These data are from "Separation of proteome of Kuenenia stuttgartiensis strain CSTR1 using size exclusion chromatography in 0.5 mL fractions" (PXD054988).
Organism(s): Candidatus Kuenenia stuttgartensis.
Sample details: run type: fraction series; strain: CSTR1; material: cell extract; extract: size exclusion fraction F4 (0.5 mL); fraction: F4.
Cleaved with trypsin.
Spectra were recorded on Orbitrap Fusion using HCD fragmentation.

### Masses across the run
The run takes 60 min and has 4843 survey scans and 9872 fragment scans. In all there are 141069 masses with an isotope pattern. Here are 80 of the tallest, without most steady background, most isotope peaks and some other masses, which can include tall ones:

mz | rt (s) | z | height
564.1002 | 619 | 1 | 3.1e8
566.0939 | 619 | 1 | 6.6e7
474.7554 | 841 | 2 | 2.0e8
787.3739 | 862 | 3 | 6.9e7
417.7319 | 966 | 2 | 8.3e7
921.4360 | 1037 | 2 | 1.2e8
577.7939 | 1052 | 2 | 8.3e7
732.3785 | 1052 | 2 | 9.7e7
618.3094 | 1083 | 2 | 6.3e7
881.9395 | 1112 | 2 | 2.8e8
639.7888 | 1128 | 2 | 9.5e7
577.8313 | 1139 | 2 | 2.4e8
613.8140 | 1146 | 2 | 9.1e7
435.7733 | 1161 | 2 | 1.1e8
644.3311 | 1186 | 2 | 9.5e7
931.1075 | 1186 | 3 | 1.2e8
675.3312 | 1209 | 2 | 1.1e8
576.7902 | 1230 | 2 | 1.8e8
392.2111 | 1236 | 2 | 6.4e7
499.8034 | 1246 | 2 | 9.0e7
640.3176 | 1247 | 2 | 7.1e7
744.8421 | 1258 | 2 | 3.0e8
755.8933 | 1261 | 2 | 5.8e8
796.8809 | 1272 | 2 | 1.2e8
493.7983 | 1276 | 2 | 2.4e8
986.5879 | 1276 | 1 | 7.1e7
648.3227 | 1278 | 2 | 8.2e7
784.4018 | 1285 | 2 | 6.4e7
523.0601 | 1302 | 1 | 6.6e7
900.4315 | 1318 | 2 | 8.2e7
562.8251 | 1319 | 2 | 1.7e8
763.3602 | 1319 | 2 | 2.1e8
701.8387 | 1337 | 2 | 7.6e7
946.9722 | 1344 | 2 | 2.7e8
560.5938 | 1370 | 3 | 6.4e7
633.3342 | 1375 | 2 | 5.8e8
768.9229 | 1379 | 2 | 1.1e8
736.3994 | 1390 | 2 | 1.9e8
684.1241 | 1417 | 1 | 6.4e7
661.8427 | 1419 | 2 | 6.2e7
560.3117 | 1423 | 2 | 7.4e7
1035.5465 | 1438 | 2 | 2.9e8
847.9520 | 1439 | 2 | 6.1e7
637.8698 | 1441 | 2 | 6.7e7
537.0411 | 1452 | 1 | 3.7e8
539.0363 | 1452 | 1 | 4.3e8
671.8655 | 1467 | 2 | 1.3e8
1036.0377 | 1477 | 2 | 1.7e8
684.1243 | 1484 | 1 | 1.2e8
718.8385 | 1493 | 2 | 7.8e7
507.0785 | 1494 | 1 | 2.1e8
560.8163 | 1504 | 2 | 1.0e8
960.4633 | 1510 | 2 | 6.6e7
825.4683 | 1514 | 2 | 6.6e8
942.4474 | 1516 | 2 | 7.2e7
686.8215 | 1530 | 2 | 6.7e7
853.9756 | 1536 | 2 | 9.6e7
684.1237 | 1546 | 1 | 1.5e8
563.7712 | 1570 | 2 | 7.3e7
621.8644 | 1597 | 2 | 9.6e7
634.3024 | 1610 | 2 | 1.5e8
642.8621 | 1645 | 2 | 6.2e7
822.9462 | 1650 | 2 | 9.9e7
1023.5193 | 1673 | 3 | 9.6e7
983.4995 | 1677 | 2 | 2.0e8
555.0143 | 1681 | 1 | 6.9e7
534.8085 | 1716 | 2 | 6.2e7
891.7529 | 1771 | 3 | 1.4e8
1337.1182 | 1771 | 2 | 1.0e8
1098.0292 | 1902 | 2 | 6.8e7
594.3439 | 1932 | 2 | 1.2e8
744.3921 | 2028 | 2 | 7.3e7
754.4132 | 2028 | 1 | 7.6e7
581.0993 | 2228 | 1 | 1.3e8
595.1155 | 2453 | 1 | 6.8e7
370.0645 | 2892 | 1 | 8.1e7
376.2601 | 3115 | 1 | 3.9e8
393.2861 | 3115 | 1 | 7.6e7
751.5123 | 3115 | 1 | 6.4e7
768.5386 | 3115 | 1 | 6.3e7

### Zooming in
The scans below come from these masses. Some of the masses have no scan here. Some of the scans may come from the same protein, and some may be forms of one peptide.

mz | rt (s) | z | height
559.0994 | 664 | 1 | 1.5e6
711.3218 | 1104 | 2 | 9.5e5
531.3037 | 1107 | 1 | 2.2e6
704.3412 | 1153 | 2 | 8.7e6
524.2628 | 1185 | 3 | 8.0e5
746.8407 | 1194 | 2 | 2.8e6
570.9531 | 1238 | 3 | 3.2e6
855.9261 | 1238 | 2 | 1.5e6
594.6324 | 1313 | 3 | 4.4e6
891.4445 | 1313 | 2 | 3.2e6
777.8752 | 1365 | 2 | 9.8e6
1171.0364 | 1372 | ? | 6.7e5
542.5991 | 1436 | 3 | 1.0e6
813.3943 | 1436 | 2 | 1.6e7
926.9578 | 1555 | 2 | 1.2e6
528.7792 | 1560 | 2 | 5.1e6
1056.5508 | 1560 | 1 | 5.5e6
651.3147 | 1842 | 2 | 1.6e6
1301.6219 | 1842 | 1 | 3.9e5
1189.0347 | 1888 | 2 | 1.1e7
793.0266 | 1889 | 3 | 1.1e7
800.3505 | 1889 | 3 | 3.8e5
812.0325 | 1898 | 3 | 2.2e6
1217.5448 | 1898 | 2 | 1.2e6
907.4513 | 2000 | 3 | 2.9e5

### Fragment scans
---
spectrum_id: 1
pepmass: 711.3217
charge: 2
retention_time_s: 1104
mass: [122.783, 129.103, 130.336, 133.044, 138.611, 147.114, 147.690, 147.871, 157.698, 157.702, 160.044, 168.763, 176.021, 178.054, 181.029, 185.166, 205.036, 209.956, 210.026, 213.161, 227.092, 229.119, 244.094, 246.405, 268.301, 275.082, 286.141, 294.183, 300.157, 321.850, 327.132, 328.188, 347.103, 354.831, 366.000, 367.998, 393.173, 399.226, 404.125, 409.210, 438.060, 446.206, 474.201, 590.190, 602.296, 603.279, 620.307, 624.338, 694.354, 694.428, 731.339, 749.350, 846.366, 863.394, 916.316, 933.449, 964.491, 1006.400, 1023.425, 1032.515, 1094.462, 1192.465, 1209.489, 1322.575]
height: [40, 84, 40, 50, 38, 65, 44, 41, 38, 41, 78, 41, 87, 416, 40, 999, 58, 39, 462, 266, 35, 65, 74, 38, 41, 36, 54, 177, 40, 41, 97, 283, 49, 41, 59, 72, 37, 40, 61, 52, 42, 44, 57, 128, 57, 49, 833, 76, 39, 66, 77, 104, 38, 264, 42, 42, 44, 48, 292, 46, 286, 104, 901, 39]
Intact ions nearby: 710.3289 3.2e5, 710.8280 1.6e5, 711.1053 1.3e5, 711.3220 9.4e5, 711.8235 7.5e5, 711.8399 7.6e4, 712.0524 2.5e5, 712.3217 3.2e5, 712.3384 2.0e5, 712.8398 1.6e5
Peptide: VIDAC(cam)NEPNDFK
ID confidence: almost certain
Other contenders: none close
What each peak is: 129.10 is y1-H2O+ | 133.04 is immonium C(cam) | 147.11 is y1+ | 185.17 is a2+ | 213.16 is b2+ | 229.12 is internal ID | 244.09 is internal NE | 275.08 is internal C(cam)N | 294.18 is y2+ | 300.16 is internal IDA | 327.13 is internal PND | 328.19 is b3+ | 347.10 is internal DAC(cam) | 399.23 is b4+ | 404.13 is internal C(cam)NE | 409.21 is y3+ | 474.20 is internal PNDF | 602.30 is y5-H2O+ | 603.28 is y5-NH3+ | 620.31 is y5+ | 731.34 is y6-H2O+ | 749.35 is y6+ | 846.37 is y7-NH3+ | 863.39 is y7+ | 1006.40 is y8-NH3+ | 1023.43 is y8+ | 1094.46 is y9+ | 1192.47 is y10-NH3+ | 1209.49 is y10+ | 1322.58 is y11+

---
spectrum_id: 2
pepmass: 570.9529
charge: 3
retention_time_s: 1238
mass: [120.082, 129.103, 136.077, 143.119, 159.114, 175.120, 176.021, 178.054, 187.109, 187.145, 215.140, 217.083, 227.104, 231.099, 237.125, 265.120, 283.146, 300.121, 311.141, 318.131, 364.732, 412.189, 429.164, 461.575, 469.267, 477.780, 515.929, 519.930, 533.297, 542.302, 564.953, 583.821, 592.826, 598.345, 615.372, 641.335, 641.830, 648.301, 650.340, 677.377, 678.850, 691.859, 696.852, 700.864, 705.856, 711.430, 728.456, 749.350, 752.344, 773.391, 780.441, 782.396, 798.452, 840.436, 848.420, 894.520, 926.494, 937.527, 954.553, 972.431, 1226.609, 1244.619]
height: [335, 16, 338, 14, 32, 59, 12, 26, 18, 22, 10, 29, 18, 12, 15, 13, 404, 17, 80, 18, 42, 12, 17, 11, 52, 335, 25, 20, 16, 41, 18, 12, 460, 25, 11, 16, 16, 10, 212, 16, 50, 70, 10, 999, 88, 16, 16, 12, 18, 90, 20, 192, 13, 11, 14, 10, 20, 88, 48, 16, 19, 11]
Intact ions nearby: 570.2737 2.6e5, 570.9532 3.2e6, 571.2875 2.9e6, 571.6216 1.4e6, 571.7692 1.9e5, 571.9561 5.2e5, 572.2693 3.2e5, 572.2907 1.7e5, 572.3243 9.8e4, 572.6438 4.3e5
Peptide: FYTDTEPEINAVRR
ID confidence: almost certain
Other contenders: none close
What each peak is: 120.08 is immonium F | 136.08 is immonium Y | 175.12 is y1+ | 217.08 is internal TD | 227.10 is internal EP | 231.10 is internal TE | 237.13 is internal YT-CO | 265.12 is internal YT | 283.15 is a2+ | 300.12 is internal TDT-H2O | 311.14 is b2+ | 318.13 is internal TDT | 364.73 is y6++ | 412.19 is b3+ | 469.27 is y8-NH3++ | 477.78 is y8++ | 533.30 is y9-H2O++ | 542.30 is y9++ | 564.95 is precursor-H2O+++ | 583.82 is y10-H2O++ | 592.83 is y10++ | 598.35 is y5-NH3+ | 615.37 is y5+ | 641.34 is y11-H2O++ | 641.83 is y11-NH3++ | 650.34 is y11++ | 691.86 is y12-H2O++ | 700.86 is y12++ | 711.43 is y6-NH3+ | 728.46 is y6+ | 773.39 is y13-H2O++ | 782.40 is y13++ | 937.53 is y8-NH3+ | 954.55 is y8+

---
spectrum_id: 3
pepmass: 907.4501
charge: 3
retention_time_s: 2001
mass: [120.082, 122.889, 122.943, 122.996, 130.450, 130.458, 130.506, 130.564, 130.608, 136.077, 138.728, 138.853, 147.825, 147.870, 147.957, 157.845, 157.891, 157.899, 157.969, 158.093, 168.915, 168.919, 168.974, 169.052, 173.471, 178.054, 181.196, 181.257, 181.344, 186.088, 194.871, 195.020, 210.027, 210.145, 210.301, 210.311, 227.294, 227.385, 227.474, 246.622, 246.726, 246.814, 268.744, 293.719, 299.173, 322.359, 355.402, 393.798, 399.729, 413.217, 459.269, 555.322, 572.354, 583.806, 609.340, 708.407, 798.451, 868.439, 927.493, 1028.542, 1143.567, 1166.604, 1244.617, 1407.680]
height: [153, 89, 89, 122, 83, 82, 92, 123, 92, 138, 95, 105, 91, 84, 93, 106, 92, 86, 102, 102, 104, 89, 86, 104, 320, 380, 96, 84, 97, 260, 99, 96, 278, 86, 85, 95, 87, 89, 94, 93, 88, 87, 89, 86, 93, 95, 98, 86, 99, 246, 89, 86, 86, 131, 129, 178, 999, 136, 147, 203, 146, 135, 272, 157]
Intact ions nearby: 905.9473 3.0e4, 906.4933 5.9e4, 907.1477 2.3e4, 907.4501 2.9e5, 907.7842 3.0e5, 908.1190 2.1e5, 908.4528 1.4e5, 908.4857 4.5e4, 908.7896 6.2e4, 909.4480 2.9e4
Peptide: (cam)-AGINPVVC(cam)INAFYTDTEPEINAVR
ID confidence: more likely than not
Other contenders: none close
What each peak is: 120.08 is immonium F | 136.08 is immonium Y | 158.09 is a2+ | 186.09 is b2+ | 299.17 is b3+ | 399.73 is y7++ | 413.22 is b4+ | 459.27 is y4+ | 555.32 is y5-NH3+ | 572.35 is y5+ | 609.34 is b6+ | 708.41 is b7+ | 798.45 is y7+ | 868.44 is b8+ | 927.49 is y8+ | 1028.54 is y9+ | 1143.57 is y10+ | 1166.60 is b11+ | 1244.62 is y11+ | 1407.68 is y12+

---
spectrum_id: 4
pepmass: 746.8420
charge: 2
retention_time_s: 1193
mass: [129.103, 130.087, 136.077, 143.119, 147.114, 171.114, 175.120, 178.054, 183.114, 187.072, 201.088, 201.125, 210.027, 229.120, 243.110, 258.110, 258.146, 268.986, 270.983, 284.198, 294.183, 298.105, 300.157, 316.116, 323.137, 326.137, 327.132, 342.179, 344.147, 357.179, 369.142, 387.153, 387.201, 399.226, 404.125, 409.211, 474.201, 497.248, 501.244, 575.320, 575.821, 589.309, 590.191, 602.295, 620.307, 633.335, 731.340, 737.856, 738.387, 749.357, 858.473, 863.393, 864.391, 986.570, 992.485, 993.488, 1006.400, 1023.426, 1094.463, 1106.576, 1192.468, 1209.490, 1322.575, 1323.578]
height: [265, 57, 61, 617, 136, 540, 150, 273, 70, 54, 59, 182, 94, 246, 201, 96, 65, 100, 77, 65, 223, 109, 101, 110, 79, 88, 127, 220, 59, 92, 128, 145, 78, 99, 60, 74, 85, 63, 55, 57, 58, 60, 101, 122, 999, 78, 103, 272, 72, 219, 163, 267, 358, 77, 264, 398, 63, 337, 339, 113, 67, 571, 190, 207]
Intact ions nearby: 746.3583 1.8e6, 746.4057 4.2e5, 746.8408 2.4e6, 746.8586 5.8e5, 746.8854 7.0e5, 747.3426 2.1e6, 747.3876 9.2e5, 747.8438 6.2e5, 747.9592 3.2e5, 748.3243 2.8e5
Relative to scan 1, this peptide measures about 71.04 Da heavier. Recurring here: that scan's y3+, y5+, y6+, y7+, y8+, y9+, y10+ and y11+. Moved by the same mass: scan 1's b2+ to 284.20 (b3+ here), b3+ to 399.23 (b4+ here).
Peptide: AVIDAC(cam)NEPNDFK
ID confidence: almost certain
Other contenders: none close
What each peak is: 129.10 is y1-H2O+ | 130.09 is y1-NH3+ | 143.12 is a2+ | 147.11 is y1+ | 171.11 is b2+ | 187.07 is internal DA | 201.13 is internal ID-CO | 229.12 is internal ID | 284.20 is b3+ | 294.18 is y2+ | 300.16 is internal IDA | 327.13 is internal PND | 399.23 is b4+ | 404.13 is internal C(cam)NE | 409.21 is y3+ | 474.20 is internal PNDF | 602.30 is y5-H2O+ | 620.31 is y5+ | 731.34 is y6-H2O+ | 749.36 is y6+ | 863.39 is y7+ | 1006.40 is y8-NH3+ | 1023.43 is y8+ | 1094.46 is y9+ | 1192.47 is y10-NH3+ | 1209.49 is y10+ | 1322.58 is y11+ | 1323.58 is y11+ isotope

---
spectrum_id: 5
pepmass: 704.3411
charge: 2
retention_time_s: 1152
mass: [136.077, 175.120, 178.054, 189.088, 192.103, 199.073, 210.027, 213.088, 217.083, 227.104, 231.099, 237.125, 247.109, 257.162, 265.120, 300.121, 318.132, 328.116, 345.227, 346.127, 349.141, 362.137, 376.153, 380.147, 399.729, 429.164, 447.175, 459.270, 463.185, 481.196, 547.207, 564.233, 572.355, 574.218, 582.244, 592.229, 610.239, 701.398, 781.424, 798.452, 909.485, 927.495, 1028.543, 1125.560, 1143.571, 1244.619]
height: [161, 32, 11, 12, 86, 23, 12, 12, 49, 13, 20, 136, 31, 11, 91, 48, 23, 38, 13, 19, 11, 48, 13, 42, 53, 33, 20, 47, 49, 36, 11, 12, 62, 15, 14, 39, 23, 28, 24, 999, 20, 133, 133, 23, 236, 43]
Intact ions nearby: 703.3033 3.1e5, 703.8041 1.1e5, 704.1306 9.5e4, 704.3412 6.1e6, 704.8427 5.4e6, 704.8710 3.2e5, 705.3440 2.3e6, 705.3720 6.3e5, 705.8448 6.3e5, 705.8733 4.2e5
Peptide: YTDTEPEINAVR
ID confidence: almost certain
Other contenders: none close
What each peak is: 136.08 is immonium Y | 175.12 is y1+ | 189.09 is internal TD-CO | 199.07 is internal TD-H2O | 213.09 is internal TE-H2O | 217.08 is internal TD | 227.10 is internal EP | 231.10 is internal TE | 237.13 is a2+ | 247.11 is b2-H2O+ | 257.16 is y2-NH3+ | 265.12 is b2+ | 300.12 is internal TDT-H2O | 318.13 is internal TDT | 328.12 is internal DTE-H2O | 345.23 is y3+ | 346.13 is internal DTE | 362.14 is b3-H2O+ | 380.15 is b3+ | 399.73 is y7++ | 447.18 is internal TDTE | 459.27 is y4+ | 463.19 is b4-H2O+ | 481.20 is b4+ | 572.36 is y5+ | 582.24 is a5+ | 592.23 is b5-H2O+ | 610.24 is b5+ | 701.40 is y6+ | 781.42 is y7-NH3+ | 798.45 is y7+ | 909.49 is y8-H2O+ | 927.50 is y8+ | 1028.54 is y9+ | 1125.56 is y10-H2O+ | 1143.57 is y10+ | 1244.62 is y11+

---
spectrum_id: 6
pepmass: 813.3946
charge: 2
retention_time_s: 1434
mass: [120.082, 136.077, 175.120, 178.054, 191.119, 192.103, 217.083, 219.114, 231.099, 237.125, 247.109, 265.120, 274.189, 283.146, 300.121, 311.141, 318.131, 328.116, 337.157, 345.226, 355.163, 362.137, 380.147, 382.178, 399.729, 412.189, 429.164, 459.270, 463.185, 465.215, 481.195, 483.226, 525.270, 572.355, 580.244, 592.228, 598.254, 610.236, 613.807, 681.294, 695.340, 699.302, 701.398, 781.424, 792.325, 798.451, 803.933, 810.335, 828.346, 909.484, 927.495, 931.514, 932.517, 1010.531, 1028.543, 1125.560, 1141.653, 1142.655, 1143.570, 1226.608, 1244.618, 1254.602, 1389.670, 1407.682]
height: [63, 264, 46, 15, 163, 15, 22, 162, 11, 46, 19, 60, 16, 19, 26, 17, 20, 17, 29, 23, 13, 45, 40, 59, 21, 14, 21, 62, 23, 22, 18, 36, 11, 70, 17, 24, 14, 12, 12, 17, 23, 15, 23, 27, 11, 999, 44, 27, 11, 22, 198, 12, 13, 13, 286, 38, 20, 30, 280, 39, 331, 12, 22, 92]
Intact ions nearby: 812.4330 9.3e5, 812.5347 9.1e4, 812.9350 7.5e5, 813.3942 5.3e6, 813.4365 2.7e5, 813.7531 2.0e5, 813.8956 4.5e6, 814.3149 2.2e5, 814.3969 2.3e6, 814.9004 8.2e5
Relative to scan 5, the neutral mass is about 218.11 Da heavier. Recurring here: scan 5's y5+, y6+, y7+, y7++, y8+, y9+, y10+ and y11+. Shifted by that mass: scan 5's b2+ to 483.23 (b4+ here), b3+ to 598.25 (b5+ here), b4+ to 699.30 (b6+ here), b5+ to 828.35 (b7+ here).
Peptide: AFYTDTEPEINAVR
ID confidence: almost certain
Other contenders: none close
What each peak is: 120.08 is immonium F | 136.08 is immonium Y | 175.12 is y1+ | 191.12 is a2+ | 217.08 is internal TD | 219.11 is b2+ | 231.10 is internal TE | 237.13 is internal YT-CO | 247.11 is internal YT-H2O | 265.12 is internal YT | 274.19 is y2+ | 283.15 is internal FY-CO | 300.12 is internal TDT-H2O | 311.14 is internal FY | 318.13 is internal TDT | 345.23 is y3+ | 362.14 is internal YTD-H2O | 380.15 is internal YTD | 382.18 is b3+ | 399.73 is y7++ | 412.19 is internal FYT | 459.27 is y4+ | 465.22 is b4-H2O+ | 481.20 is internal YTDT | 483.23 is b4+ | 525.27 is internal PEINA | 572.36 is y5+ | 580.24 is b5-H2O+ | 598.25 is b5+ | 613.81 is y11-H2O++ | 681.29 is b6-H2O+ | 695.34 is y12-H2O++ | 699.30 is b6+ | 701.40 is y6+ | 781.42 is y7-NH3+ | 798.45 is y7+ | 810.34 is b7-H2O+ | 828.35 is b7+ | 909.48 is y8-H2O+ | 927.50 is y8+ | 1010.53 is y9-H2O+ | 1028.54 is y9+ | 1125.56 is y10-H2O+ | 1143.57 is y10+ | 1226.61 is y11-H2O+ | 1244.62 is y11+ | 1389.67 is y12-H2O+ | 1407.68 is y12+

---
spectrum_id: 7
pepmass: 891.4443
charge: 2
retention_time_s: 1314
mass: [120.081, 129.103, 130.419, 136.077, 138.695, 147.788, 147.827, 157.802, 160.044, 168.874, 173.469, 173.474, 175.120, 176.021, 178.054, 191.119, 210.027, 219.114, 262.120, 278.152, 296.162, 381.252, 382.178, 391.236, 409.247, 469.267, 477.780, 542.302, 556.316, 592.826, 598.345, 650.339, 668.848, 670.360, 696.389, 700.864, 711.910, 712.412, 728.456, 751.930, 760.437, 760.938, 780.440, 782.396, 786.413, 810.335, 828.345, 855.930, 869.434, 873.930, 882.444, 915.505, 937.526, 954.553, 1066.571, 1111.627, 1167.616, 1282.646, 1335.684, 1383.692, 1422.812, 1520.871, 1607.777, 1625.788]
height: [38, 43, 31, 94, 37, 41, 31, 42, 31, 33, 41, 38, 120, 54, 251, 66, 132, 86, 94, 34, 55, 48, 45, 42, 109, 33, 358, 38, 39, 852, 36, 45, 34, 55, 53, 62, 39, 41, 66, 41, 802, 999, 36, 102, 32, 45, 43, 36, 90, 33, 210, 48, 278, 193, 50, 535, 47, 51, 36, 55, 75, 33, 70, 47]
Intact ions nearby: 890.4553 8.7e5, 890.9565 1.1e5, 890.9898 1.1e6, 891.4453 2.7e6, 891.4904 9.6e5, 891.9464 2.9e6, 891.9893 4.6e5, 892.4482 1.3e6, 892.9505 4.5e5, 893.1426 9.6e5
Relative to scan 2, the neutral mass is about 71.04 Da heavier. The peaks in common include that scan's y6+, y8+, y8++, y9++, y10++, y11++, y12++ and y13++. Moved by the same mass: that scan's b2+ to 382.18 (b3+ here).
Peptide: AFYTDTEPEINAVRR
ID confidence: almost certain
Other contenders: none close
What each peak is: 120.08 is immonium F | 136.08 is immonium Y | 175.12 is y1+ | 191.12 is a2+ | 219.11 is b2+ | 382.18 is b3+ | 469.27 is y8-NH3++ | 477.78 is y8++ | 542.30 is y9++ | 592.83 is y10++ | 598.35 is y5-NH3+ | 650.34 is y11++ | 700.86 is y12++ | 728.46 is y6+ | 782.40 is y13++ | 810.34 is b7-H2O+ | 828.35 is b7+ | 855.93 is y14++ | 882.44 is precursor-H2O++ | 937.53 is y8-NH3+ | 954.55 is y8+ | 1066.57 is y9-NH3+ | 1167.62 is y10-NH3+ | 1282.65 is y11-NH3+ | 1383.69 is y12-NH3+ | 1607.78 is b14+

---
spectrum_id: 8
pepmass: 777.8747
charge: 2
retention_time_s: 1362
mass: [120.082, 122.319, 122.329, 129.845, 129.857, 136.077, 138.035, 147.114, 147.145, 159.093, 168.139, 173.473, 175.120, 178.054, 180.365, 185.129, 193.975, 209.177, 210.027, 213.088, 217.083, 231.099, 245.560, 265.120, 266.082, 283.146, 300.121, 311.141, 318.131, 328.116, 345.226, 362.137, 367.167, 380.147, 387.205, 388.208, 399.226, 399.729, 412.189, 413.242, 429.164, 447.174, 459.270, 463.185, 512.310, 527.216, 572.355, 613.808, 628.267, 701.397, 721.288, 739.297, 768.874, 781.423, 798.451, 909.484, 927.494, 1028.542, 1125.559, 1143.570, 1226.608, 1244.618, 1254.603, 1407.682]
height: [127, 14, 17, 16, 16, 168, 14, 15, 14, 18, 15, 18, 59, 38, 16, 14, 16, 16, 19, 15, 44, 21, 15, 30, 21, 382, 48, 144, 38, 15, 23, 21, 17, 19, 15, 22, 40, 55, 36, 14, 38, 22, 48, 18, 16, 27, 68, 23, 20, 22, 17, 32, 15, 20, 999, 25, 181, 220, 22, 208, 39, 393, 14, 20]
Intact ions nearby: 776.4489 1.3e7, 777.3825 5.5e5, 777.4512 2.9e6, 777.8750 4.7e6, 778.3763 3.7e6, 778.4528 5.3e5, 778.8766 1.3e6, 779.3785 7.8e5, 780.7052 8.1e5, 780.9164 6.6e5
Against scan 6, the neutral mass is about 71.04 Da lighter. The peaks in common include that scan's y6+, y7+, y7++, y8+, y9+, y10+, y11+ and y12+. Moved by the same mass: scan 6's b3+ to 311.14 (b2+ here), b4+ to 412.19 (b3+ here), b5+ to 527.22 (b4+ here), b6+ to 628.27 (b5+ here).
Peptide: FYTDTEPEINAVR
ID confidence: almost certain
Other contenders: none close
What each peak is: 120.08 is immonium F | 136.08 is immonium Y | 175.12 is y1+ | 213.09 is internal TE-H2O | 217.08 is internal TD | 231.10 is internal TE | 265.12 is internal YT | 283.15 is a2+ | 300.12 is internal TDT-H2O | 311.14 is b2+ | 318.13 is internal TDT | 345.23 is y3+ | 362.14 is internal YTD-H2O | 380.15 is internal YTD | 399.73 is y7++ | 412.19 is b3+ | 447.17 is internal TDTE | 459.27 is y4+ | 527.22 is b4+ | 572.36 is y5+ | 613.81 is y11-H2O++ | 628.27 is b5+ | 701.40 is y6+ | 739.30 is b6-H2O+ | 768.87 is precursor-H2O++ | 781.42 is y7-NH3+ | 798.45 is y7+ | 909.48 is y8-H2O+ | 927.49 is y8+ | 1028.54 is y9+ | 1125.56 is y10-H2O+ | 1143.57 is y10+ | 1226.61 is y11-H2O+ | 1244.62 is y11+ | 1407.68 is y12+

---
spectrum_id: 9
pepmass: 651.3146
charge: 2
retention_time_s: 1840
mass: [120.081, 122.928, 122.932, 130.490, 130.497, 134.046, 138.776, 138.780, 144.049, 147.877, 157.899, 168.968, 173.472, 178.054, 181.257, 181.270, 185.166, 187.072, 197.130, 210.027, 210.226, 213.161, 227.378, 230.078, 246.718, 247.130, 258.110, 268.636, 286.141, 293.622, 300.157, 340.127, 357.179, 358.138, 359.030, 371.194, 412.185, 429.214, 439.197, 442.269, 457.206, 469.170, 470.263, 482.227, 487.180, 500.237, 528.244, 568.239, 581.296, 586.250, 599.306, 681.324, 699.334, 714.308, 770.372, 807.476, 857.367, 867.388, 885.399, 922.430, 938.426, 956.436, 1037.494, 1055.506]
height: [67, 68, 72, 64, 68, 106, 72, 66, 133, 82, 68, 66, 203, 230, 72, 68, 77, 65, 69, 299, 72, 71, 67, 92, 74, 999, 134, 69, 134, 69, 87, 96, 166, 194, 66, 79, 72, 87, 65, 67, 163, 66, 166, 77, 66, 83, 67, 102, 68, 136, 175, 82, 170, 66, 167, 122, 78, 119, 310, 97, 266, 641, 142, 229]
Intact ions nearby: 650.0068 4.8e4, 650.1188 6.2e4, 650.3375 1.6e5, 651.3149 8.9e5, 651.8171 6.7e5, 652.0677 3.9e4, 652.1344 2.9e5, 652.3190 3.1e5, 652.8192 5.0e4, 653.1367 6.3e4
Peptide: GGDGAVELADAVID
ID confidence: almost certain
Other contenders: none close
What each peak is: 134.05 is y1+ | 185.17 is internal VI-CO | 187.07 is internal AD | 213.16 is internal VI | 230.08 is b3+ | 247.13 is y2+ | 258.11 is internal ADA | 286.14 is internal DAV | 300.16 is internal AVE | 340.13 is b5-H2O+ | 357.18 is internal GAVE | 358.14 is b5+ | 371.19 is internal LADA | 429.21 is a6+ | 439.20 is b6-H2O+ | 457.21 is b6+ | 568.24 is b7-H2O+ | 586.25 is b7+ | 681.32 is b8-H2O+ | 699.33 is b8+ | 770.37 is b9+ | 867.39 is b10-H2O+ | 885.40 is b10+ | 938.43 is b11-H2O+ | 956.44 is b11+ | 1037.49 is b12-H2O+ | 1055.51 is b12+

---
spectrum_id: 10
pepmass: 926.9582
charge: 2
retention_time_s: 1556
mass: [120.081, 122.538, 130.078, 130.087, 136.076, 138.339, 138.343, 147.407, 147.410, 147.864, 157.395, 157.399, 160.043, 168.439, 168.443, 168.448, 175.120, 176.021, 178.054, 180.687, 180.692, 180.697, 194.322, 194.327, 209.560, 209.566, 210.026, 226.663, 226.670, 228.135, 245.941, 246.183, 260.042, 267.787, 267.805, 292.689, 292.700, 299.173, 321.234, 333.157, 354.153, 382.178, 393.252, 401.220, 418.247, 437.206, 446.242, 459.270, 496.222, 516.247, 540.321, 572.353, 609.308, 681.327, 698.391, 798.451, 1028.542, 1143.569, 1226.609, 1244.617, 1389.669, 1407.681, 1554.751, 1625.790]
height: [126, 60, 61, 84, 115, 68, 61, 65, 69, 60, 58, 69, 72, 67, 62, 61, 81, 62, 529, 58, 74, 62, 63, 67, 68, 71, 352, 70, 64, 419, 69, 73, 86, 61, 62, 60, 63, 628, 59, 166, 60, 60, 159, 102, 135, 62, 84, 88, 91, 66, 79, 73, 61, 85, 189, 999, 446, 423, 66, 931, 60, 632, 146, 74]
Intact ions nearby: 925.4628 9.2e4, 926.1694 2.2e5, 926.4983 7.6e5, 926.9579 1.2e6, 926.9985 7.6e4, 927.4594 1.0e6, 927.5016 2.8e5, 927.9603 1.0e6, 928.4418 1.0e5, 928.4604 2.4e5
Against scan 6, this peptide measures about 227.13 Da heavier. Shared peaks include that scan's y1+, y4+, y5+, y7+, y9+, y10+, y11+ and y12+. Moved by the same mass: that scan's b2+ to 446.24 (b4+ here), b3+ to 609.31 (b5+ here).
Peptide: INAFYTDTEPEINAVR
ID confidence: almost certain
Other contenders: none close
What each peak is: 120.08 is immonium F | 136.08 is immonium Y | 175.12 is y1+ | 228.14 is b2+ | 299.17 is b3+ | 333.16 is internal NAF | 382.18 is internal AFY | 418.25 is a4+ | 446.24 is b4+ | 459.27 is y4+ | 496.22 is internal NAFY | 572.35 is y5+ | 609.31 is b5+ | 798.45 is y7+ | 1028.54 is y9+ | 1143.57 is y10+ | 1226.61 is y11-H2O+ | 1244.62 is y11+ | 1389.67 is y12-H2O+ | 1407.68 is y12+ | 1554.75 is y13+ | 1625.79 is y14+

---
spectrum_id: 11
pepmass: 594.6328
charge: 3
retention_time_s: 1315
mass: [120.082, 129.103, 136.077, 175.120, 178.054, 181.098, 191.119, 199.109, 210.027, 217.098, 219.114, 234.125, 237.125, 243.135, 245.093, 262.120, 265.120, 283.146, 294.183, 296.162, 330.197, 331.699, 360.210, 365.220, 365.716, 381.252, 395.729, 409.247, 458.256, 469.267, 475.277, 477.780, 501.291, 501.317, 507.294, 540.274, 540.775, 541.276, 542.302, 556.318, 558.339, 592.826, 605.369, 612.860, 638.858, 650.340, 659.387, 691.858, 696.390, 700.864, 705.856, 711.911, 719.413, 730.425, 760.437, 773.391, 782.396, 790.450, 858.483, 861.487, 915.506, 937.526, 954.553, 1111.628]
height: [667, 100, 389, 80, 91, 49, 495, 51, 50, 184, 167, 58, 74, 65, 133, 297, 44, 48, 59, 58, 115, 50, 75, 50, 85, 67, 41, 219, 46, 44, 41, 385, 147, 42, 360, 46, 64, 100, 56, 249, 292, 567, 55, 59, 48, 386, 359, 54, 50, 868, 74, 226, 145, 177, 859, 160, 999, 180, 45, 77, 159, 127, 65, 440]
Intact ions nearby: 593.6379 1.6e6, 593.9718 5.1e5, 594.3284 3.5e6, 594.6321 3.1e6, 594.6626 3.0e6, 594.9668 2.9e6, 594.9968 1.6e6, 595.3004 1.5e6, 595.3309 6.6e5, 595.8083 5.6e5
Same neutral mass as scan 7, in a different charge state and at about the same time. The peaks in common include scan 7's y1+, y8+, y8++, y9++, y10++, y11++, y12++ and y13++.
Peptide: AFYTDTEPEINAVRR
ID confidence: almost certain
Other contenders: none close
What each peak is: 120.08 is immonium F | 136.08 is immonium Y | 175.12 is y1+ | 191.12 is a2+ | 219.11 is b2+ | 237.13 is internal YT-CO | 243.14 is internal EI | 265.12 is internal YT | 469.27 is y8-NH3++ | 477.78 is y8++ | 542.30 is y9++ | 592.83 is y10++ | 650.34 is y11++ | 691.86 is y12-H2O++ | 700.86 is y12++ | 773.39 is y13-H2O++ | 782.40 is y13++ | 937.53 is y8-NH3+ | 954.55 is y8+

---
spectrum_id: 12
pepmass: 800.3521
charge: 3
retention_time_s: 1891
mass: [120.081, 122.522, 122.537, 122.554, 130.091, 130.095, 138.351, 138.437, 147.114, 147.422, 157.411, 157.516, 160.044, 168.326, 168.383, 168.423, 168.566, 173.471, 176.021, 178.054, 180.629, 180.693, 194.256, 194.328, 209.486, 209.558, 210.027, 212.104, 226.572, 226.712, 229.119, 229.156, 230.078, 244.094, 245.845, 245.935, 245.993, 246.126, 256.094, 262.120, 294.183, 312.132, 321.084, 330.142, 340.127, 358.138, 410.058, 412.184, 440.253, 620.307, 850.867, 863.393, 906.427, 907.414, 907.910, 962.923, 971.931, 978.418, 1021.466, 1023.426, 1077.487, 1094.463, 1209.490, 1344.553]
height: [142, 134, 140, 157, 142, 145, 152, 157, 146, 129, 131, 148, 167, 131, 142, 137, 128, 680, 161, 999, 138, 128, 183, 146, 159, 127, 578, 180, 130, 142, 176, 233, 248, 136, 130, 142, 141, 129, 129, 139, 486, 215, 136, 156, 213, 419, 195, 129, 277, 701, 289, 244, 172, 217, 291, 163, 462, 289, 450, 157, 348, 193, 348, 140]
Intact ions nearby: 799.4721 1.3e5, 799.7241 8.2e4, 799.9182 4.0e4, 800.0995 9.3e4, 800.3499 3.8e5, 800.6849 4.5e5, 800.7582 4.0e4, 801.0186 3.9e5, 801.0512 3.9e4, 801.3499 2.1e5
Peptide: not identified

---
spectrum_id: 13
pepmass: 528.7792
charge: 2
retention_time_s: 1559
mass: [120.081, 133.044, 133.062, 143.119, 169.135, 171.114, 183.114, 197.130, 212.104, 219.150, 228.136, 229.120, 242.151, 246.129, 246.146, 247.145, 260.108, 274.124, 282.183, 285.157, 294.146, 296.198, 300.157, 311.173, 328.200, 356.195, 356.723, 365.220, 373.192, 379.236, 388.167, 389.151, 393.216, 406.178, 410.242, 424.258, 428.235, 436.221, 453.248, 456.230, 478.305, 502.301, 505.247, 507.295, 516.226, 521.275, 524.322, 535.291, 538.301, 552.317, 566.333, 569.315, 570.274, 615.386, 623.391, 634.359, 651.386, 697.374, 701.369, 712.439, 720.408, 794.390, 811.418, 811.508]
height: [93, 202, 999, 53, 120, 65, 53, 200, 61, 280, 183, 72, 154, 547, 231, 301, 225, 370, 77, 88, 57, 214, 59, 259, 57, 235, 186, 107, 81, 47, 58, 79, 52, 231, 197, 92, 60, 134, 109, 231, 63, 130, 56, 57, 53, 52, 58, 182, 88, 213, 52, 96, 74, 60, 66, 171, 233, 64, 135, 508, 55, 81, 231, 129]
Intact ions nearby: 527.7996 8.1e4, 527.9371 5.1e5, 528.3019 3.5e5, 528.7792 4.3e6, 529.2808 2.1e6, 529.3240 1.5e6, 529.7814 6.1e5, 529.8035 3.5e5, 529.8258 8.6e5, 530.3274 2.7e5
Peptide: AGINPVVC(cam)IN
ID confidence: almost certain
Other contenders: none close
What each peak is: 133.04 is immonium C(cam) | 133.06 is y1+ | 228.14 is y2-H2O+ | 229.12 is y2-NH3+ | 242.15 is b3+ | 246.15 is y2+ | 285.16 is internal GIN | 296.20 is internal PVV | 311.17 is internal NPV | 328.20 is a4+ | 356.20 is b4+ | 373.19 is internal VC(cam)I | 388.17 is y3-H2O+ | 389.15 is y3-NH3+ | 406.18 is y3+ | 410.24 is internal NPVV | 424.26 is internal INPV | 436.22 is b5-NH3+ | 453.25 is b5+ | 456.23 is internal PVVC(cam) | 505.25 is y4+ | 524.32 is a6+ | 535.29 is b6-NH3+ | 552.32 is b6+ | 569.32 is internal PVVC(cam)I | 623.39 is a7+ | 634.36 is b7-NH3+ | 651.39 is b7+ | 701.37 is y6+ | 794.39 is b8-NH3+ | 811.42 is b8+

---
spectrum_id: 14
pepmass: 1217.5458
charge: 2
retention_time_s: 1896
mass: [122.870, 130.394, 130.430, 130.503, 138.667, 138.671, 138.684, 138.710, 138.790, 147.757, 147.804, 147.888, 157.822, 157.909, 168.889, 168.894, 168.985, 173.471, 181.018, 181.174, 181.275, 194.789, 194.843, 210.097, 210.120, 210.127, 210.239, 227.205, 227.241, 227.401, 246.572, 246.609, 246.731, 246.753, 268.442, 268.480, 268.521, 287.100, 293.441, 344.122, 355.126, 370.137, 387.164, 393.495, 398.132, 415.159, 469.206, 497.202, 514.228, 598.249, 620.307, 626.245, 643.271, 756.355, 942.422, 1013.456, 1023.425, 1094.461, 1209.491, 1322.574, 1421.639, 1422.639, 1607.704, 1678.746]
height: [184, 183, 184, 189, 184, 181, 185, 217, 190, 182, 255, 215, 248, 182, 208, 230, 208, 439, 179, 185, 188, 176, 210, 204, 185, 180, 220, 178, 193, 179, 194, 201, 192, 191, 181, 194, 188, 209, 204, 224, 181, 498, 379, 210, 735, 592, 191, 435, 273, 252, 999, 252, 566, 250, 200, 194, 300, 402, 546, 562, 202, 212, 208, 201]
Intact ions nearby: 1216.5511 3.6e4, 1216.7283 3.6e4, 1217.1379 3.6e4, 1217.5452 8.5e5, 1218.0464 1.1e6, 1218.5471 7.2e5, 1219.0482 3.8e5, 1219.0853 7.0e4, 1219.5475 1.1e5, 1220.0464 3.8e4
Against scan 4, this peptide measures about 941.41 Da heavier. Shared peaks include that scan's y5+, y8+, y9+, y10+ and y11+.
Peptide: (cam)-GGDGAVELADAVIDAC(cam)NEPNDFK
ID confidence: more likely than not
Other contenders: none close
What each peak is: 287.10 is b3+ | 344.12 is b4+ | 387.16 is a5+ | 415.16 is b5+ | 514.23 is b6+ | 620.31 is y5+ | 643.27 is b7+ | 756.36 is b8+ | 942.42 is b10+ | 1013.46 is b11+ | 1023.43 is y8+ | 1094.46 is y9+ | 1209.49 is y10+ | 1322.57 is y11+ | 1421.64 is y12+ | 1422.64 is y12+ isotope | 1607.70 is y14+ | 1678.75 is y15+

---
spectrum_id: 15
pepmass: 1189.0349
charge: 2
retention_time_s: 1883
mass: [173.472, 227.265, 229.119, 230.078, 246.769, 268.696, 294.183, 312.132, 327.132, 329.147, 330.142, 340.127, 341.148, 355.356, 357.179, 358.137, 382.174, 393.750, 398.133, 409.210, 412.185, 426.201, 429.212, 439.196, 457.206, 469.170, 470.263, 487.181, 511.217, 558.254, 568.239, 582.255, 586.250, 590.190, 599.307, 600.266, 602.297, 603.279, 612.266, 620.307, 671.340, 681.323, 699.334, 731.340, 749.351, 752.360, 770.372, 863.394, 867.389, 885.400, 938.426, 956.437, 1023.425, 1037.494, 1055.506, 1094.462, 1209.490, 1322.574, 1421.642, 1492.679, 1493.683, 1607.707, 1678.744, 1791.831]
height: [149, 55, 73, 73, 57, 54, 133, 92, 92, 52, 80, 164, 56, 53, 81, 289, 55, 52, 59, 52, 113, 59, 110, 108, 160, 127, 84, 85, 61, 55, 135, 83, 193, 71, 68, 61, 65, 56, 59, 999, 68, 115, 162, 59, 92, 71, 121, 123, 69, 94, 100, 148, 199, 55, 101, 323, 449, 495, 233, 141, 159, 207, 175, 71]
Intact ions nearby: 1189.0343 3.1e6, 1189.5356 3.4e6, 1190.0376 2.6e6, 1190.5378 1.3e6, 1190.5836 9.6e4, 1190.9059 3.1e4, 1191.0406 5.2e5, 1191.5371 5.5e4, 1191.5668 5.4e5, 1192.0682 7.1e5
Against scan 4, the neutral mass is about 884.39 Da heavier. The peaks in common include that scan's y3+, y5+, y6+, y7+, y8+, y9+, y10+ and y11+. Moved by the same mass: that scan's b2+ to 1055.51 (b12+ here).
Peptide: GGDGAVELADAVIDAC(cam)NEPNDFK
ID confidence: almost certain
Other contenders: none close
What each peak is: 229.12 is internal VE | 230.08 is b3+ | 294.18 is y2+ | 327.13 is internal PND | 330.14 is a5+ | 340.13 is b5-H2O+ | 341.15 is internal NEP | 357.18 is internal GAVE | 358.14 is b5+ | 409.21 is y3+ | 429.21 is a6+ | 439.20 is b6-H2O+ | 457.21 is b6+ | 558.25 is a7+ | 568.24 is b7-H2O+ | 586.25 is b7+ | 602.30 is y5-H2O+ | 603.28 is y5-NH3+ | 620.31 is y5+ | 671.34 is a8+ | 681.32 is b8-H2O+ | 699.33 is b8+ | 731.34 is y6-H2O+ | 749.35 is y6+ | 752.36 is b9-H2O+ | 770.37 is b9+ | 863.39 is y7+ | 867.39 is b10-H2O+ | 885.40 is b10+ | 938.43 is b11-H2O+ | 956.44 is b11+ | 1023.43 is y8+ | 1037.49 is b12-H2O+ | 1055.51 is b12+ | 1094.46 is y9+ | 1209.49 is y10+ | 1322.57 is y11+ | 1421.64 is y12+ | 1492.68 is y13+ | 1493.68 is y13+ isotope | 1607.71 is y14+ | 1678.74 is y15+ | 1791.83 is y16+

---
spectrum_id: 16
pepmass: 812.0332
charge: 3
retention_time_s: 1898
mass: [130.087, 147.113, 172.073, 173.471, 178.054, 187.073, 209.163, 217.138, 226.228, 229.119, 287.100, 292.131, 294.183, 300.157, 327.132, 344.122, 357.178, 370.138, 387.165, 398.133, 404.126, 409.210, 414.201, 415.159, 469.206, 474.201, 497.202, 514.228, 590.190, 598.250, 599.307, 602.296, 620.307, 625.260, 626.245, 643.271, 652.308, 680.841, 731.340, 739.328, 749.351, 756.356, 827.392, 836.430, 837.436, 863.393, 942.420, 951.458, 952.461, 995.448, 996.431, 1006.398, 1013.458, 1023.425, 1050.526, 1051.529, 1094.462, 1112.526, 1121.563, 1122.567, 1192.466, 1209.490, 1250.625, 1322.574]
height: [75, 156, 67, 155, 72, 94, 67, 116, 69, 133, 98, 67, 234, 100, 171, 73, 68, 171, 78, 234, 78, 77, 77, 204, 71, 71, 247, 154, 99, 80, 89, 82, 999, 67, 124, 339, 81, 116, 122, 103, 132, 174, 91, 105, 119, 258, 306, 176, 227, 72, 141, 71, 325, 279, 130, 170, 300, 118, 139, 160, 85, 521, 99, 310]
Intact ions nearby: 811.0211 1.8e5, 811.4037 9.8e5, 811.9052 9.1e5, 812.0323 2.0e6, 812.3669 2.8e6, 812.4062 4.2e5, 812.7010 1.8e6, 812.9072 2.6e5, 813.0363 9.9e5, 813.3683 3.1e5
Against scan 15, this peptide measures about 57.02 Da heavier. The peaks in common include scan 15's y3+, y5+, y6+, y7+, y8+, y9+, y10+ and y11+. Shifted by that mass: that scan's b3+ to 287.10, b5+ to 415.16, b6+ to 514.23, b7+ to 643.27, b8+ to 756.36.
Peptide: (cam)-GGDGAVELADAVIDAC(cam)NEPNDFK
ID confidence: about even
Other contenders: none close
What each peak is: 130.09 is y1-NH3+ | 147.11 is y1+ | 172.07 is b2+ | 187.07 is internal AD | 229.12 is internal VE | 287.10 is b3+ | 294.18 is y2+ | 300.16 is internal AVE | 327.13 is internal PND | 344.12 is b4+ | 357.18 is internal GAVE | 387.17 is a5+ | 404.13 is internal C(cam)NE | 409.21 is y3+ | 415.16 is b5+ | 474.20 is internal PNDF | 514.23 is b6+ | 602.30 is y5-H2O+ | 620.31 is y5+ | 625.26 is b7-H2O+ | 643.27 is b7+ | 731.34 is y6-H2O+ | 749.35 is y6+ | 756.36 is b8+ | 827.39 is b9+ | 863.39 is y7+ | 942.42 is b10+ | 995.45 is b11-H2O+ | 1006.40 is y8-NH3+ | 1013.46 is b11+ | 1023.43 is y8+ | 1094.46 is y9+ | 1112.53 is b12+ | 1192.47 is y10-NH3+ | 1209.49 is y10+ | 1322.57 is y11+

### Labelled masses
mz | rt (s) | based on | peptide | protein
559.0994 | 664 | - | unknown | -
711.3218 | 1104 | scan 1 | VIDAC(cam)NEPNDFK | ftsH
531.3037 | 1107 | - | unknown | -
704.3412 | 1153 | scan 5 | YTDTEPEINAVR | ftsH
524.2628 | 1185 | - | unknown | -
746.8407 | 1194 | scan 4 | AVIDAC(cam)NEPNDFK | ftsH
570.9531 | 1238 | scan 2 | FYTDTEPEINAVRR | ftsH
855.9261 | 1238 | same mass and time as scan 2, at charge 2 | FYTDTEPEINAVRR | ftsH
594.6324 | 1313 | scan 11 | AFYTDTEPEINAVRR | ftsH
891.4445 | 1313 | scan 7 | AFYTDTEPEINAVRR | ftsH
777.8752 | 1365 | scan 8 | FYTDTEPEINAVR | ftsH
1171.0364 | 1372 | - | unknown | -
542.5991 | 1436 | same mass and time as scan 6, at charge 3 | AFYTDTEPEINAVR | ftsH
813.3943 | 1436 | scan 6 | AFYTDTEPEINAVR | ftsH
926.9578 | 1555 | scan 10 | INAFYTDTEPEINAVR | ftsH
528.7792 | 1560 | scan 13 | AGINPVVC(cam)IN | ftsH
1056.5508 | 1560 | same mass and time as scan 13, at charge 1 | AGINPVVC(cam)IN | ftsH
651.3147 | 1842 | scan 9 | GGDGAVELADAVID | ftsH
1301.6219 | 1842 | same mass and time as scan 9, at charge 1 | GGDGAVELADAVID | ftsH
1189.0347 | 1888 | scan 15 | GGDGAVELADAVIDAC(cam)NEPNDFK | ftsH
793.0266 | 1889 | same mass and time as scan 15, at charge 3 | GGDGAVELADAVIDAC(cam)NEPNDFK | ftsH
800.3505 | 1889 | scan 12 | unknown | -
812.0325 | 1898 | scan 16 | (cam)-GGDGAVELADAVIDAC(cam)NEPNDFK (uncertain) | ftsH, if the peptide is right
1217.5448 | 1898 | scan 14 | (cam)-GGDGAVELADAVIDAC(cam)NEPNDFK (uncertain) | ftsH, if the peptide is right
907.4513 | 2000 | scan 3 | (cam)-AGINPVVC(cam)INAFYTDTEPEINAVR (uncertain) | ftsH, if the peptide is right

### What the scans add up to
- Scans 1, 2, 4, 5, 6, 7, 8, 9, 10, 11, 13 and 15: 11 peptides of Formate--tetrahydrofolate ligase (ftsH, Q1PUK7, Kuenenia stuttgartiensis). These scans cover residues 400-424 and 442-464 of its 587 residues. Scans 3, 14 and 16 may belong here too.